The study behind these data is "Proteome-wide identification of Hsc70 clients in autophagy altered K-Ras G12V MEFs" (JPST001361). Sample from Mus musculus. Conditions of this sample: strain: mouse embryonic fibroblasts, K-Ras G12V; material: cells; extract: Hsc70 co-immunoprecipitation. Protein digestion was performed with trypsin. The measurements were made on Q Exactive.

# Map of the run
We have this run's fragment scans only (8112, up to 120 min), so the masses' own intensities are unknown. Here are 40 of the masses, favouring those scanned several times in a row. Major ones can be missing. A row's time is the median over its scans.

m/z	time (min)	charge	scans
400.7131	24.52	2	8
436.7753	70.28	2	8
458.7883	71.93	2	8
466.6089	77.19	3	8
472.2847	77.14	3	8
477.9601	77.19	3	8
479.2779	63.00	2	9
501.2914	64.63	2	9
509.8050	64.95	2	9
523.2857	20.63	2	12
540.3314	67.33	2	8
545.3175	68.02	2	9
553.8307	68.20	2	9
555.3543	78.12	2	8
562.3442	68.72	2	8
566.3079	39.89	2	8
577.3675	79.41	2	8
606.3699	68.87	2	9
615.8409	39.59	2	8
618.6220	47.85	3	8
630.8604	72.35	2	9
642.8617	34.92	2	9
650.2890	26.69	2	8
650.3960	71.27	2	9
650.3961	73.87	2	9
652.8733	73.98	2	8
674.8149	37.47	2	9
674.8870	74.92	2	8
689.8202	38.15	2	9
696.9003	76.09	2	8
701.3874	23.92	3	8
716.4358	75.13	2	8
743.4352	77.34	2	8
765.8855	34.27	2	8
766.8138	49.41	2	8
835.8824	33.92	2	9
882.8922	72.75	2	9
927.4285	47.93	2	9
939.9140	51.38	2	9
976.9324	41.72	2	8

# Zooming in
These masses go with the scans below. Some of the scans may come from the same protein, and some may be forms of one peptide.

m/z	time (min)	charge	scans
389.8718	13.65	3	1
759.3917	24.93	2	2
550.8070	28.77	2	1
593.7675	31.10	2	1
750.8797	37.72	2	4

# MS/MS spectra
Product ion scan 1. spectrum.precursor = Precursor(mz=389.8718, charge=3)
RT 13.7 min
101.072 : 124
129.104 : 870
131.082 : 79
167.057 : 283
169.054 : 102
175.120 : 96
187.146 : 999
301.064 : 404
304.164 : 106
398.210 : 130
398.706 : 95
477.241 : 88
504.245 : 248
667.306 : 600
Peak assignments: {"175.12": "y1", "304.16": "y2", "504.25": "y4", "667.31": "y5", "398.21": "y6^2+", "477.24": "y8^2+", "187.15": "a2"}
Suggested sequence: TISAKYAEER
Est. probability: 99%

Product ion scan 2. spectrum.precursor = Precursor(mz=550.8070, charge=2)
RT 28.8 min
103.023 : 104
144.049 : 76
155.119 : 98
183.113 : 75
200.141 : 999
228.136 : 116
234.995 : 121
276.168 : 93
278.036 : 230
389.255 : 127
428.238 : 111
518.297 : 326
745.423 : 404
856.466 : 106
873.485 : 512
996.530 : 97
Peak assignments: {"276.17": "y2", "389.26": "y3", "518.30": "y4", "745.42": "y6", "873.49": "y7", "228.14": "b2", "856.47": "y7-NH3", "428.24": "y7-H2O^2+", "200.14": "a2"}
Suggested sequence: NIQNIEITR
Est. probability: 99%

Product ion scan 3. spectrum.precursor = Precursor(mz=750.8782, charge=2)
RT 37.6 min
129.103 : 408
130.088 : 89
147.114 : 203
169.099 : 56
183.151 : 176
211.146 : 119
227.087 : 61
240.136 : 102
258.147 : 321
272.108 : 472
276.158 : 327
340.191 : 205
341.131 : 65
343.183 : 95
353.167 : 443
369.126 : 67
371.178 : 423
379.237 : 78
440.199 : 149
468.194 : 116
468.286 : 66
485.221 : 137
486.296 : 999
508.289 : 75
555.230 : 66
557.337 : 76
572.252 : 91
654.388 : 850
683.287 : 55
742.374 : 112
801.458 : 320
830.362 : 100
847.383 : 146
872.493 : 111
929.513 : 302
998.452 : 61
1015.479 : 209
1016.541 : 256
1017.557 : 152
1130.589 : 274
Peak assignments: {"147.11": "y1", "276.16": "y2", "486.30": "y4", "557.34": "y5", "654.39": "y6", "801.46": "y7", "872.49": "y8", "929.51": "y9", "1016.54": "y10", "1130.59": "y11", "272.11": "b2", "371.18": "b3", "485.22": "b4", "572.25": "b5", "847.38": "b8", "1015.48": "b10", "129.10": "y1-H2O", "130.09": "y1-NH3", "258.15": "y2-H2O", "468.29": "y4-H2O", "353.17": "b3-H2O", "468.19": "b4-NH3", "555.23": "b5-NH3", "683.29": "b7-NH3", "830.36": "b8-NH3", "998.45": "b10-NH3", "343.18": "a3", "742.37": "parent-NH3^2+", "169.10": "int. PA", "183.15": "int. PI-CO", "211.15": "int. PI", "340.19": "int. PIE", "379.24": "int. PAPI"}
Suggested sequence: C[Pyro-carbamidomethyl]KVNSGAFPAPIEK
Est. probability: 75%

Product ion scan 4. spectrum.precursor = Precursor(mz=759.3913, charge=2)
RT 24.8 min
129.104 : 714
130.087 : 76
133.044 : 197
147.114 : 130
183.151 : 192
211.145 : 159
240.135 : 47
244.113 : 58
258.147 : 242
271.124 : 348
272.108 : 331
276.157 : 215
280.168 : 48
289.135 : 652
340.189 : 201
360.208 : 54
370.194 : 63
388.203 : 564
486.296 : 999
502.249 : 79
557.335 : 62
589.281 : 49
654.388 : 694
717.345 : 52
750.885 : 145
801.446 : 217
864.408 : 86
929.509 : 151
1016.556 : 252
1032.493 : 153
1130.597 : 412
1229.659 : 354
Peak assignments: {"147.11": "y1", "276.16": "y2", "486.30": "y4", "557.34": "y5", "654.39": "y6", "801.45": "y7", "929.51": "y9", "1016.56": "y10", "1130.60": "y11", "1229.66": "y12", "289.14": "b2", "388.20": "b3", "502.25": "b4", "589.28": "b5", "717.35": "b7", "864.41": "b8", "1032.49": "b10", "129.10": "y1-H2O", "130.09": "y1-NH3", "258.15": "y2-H2O", "271.12": "b2-H2O", "272.11": "b2-NH3", "370.19": "b3-H2O", "133.04": "a1", "360.21": "a3", "750.89": "parent-NH3^2+", "183.15": "int. PI-CO", "211.15": "int. PI", "340.19": "int. PIE"}
Suggested sequence: C[Carbamidomethyl]KVNSGAFPAPIEK
Est. probability: 99%

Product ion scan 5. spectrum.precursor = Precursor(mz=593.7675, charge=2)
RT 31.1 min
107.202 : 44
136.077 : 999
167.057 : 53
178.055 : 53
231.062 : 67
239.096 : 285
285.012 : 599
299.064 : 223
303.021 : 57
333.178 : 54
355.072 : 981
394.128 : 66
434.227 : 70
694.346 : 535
Peak assignments: {"333.18": "y3", "434.23": "y4", "694.35": "y6", "231.06": "b2", "394.13": "b3", "136.08": "imm. Y"}
Suggested sequence: DDYVPYTGEK
Est. probability: 99%

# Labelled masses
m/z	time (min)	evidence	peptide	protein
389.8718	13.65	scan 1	TISAKYAEER	Myh9
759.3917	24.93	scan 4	C[Carbamidomethyl]KVNSGAFPAPIEK	-
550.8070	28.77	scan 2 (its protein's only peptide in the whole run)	NIQNIEITR	Xirp2 (rests on one peptide)
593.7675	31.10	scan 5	DDYVPYTGEK	Tmod3
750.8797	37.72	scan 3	C[Pyro-carbamidomethyl]KVNSGAFPAPIEK (uncertain)	-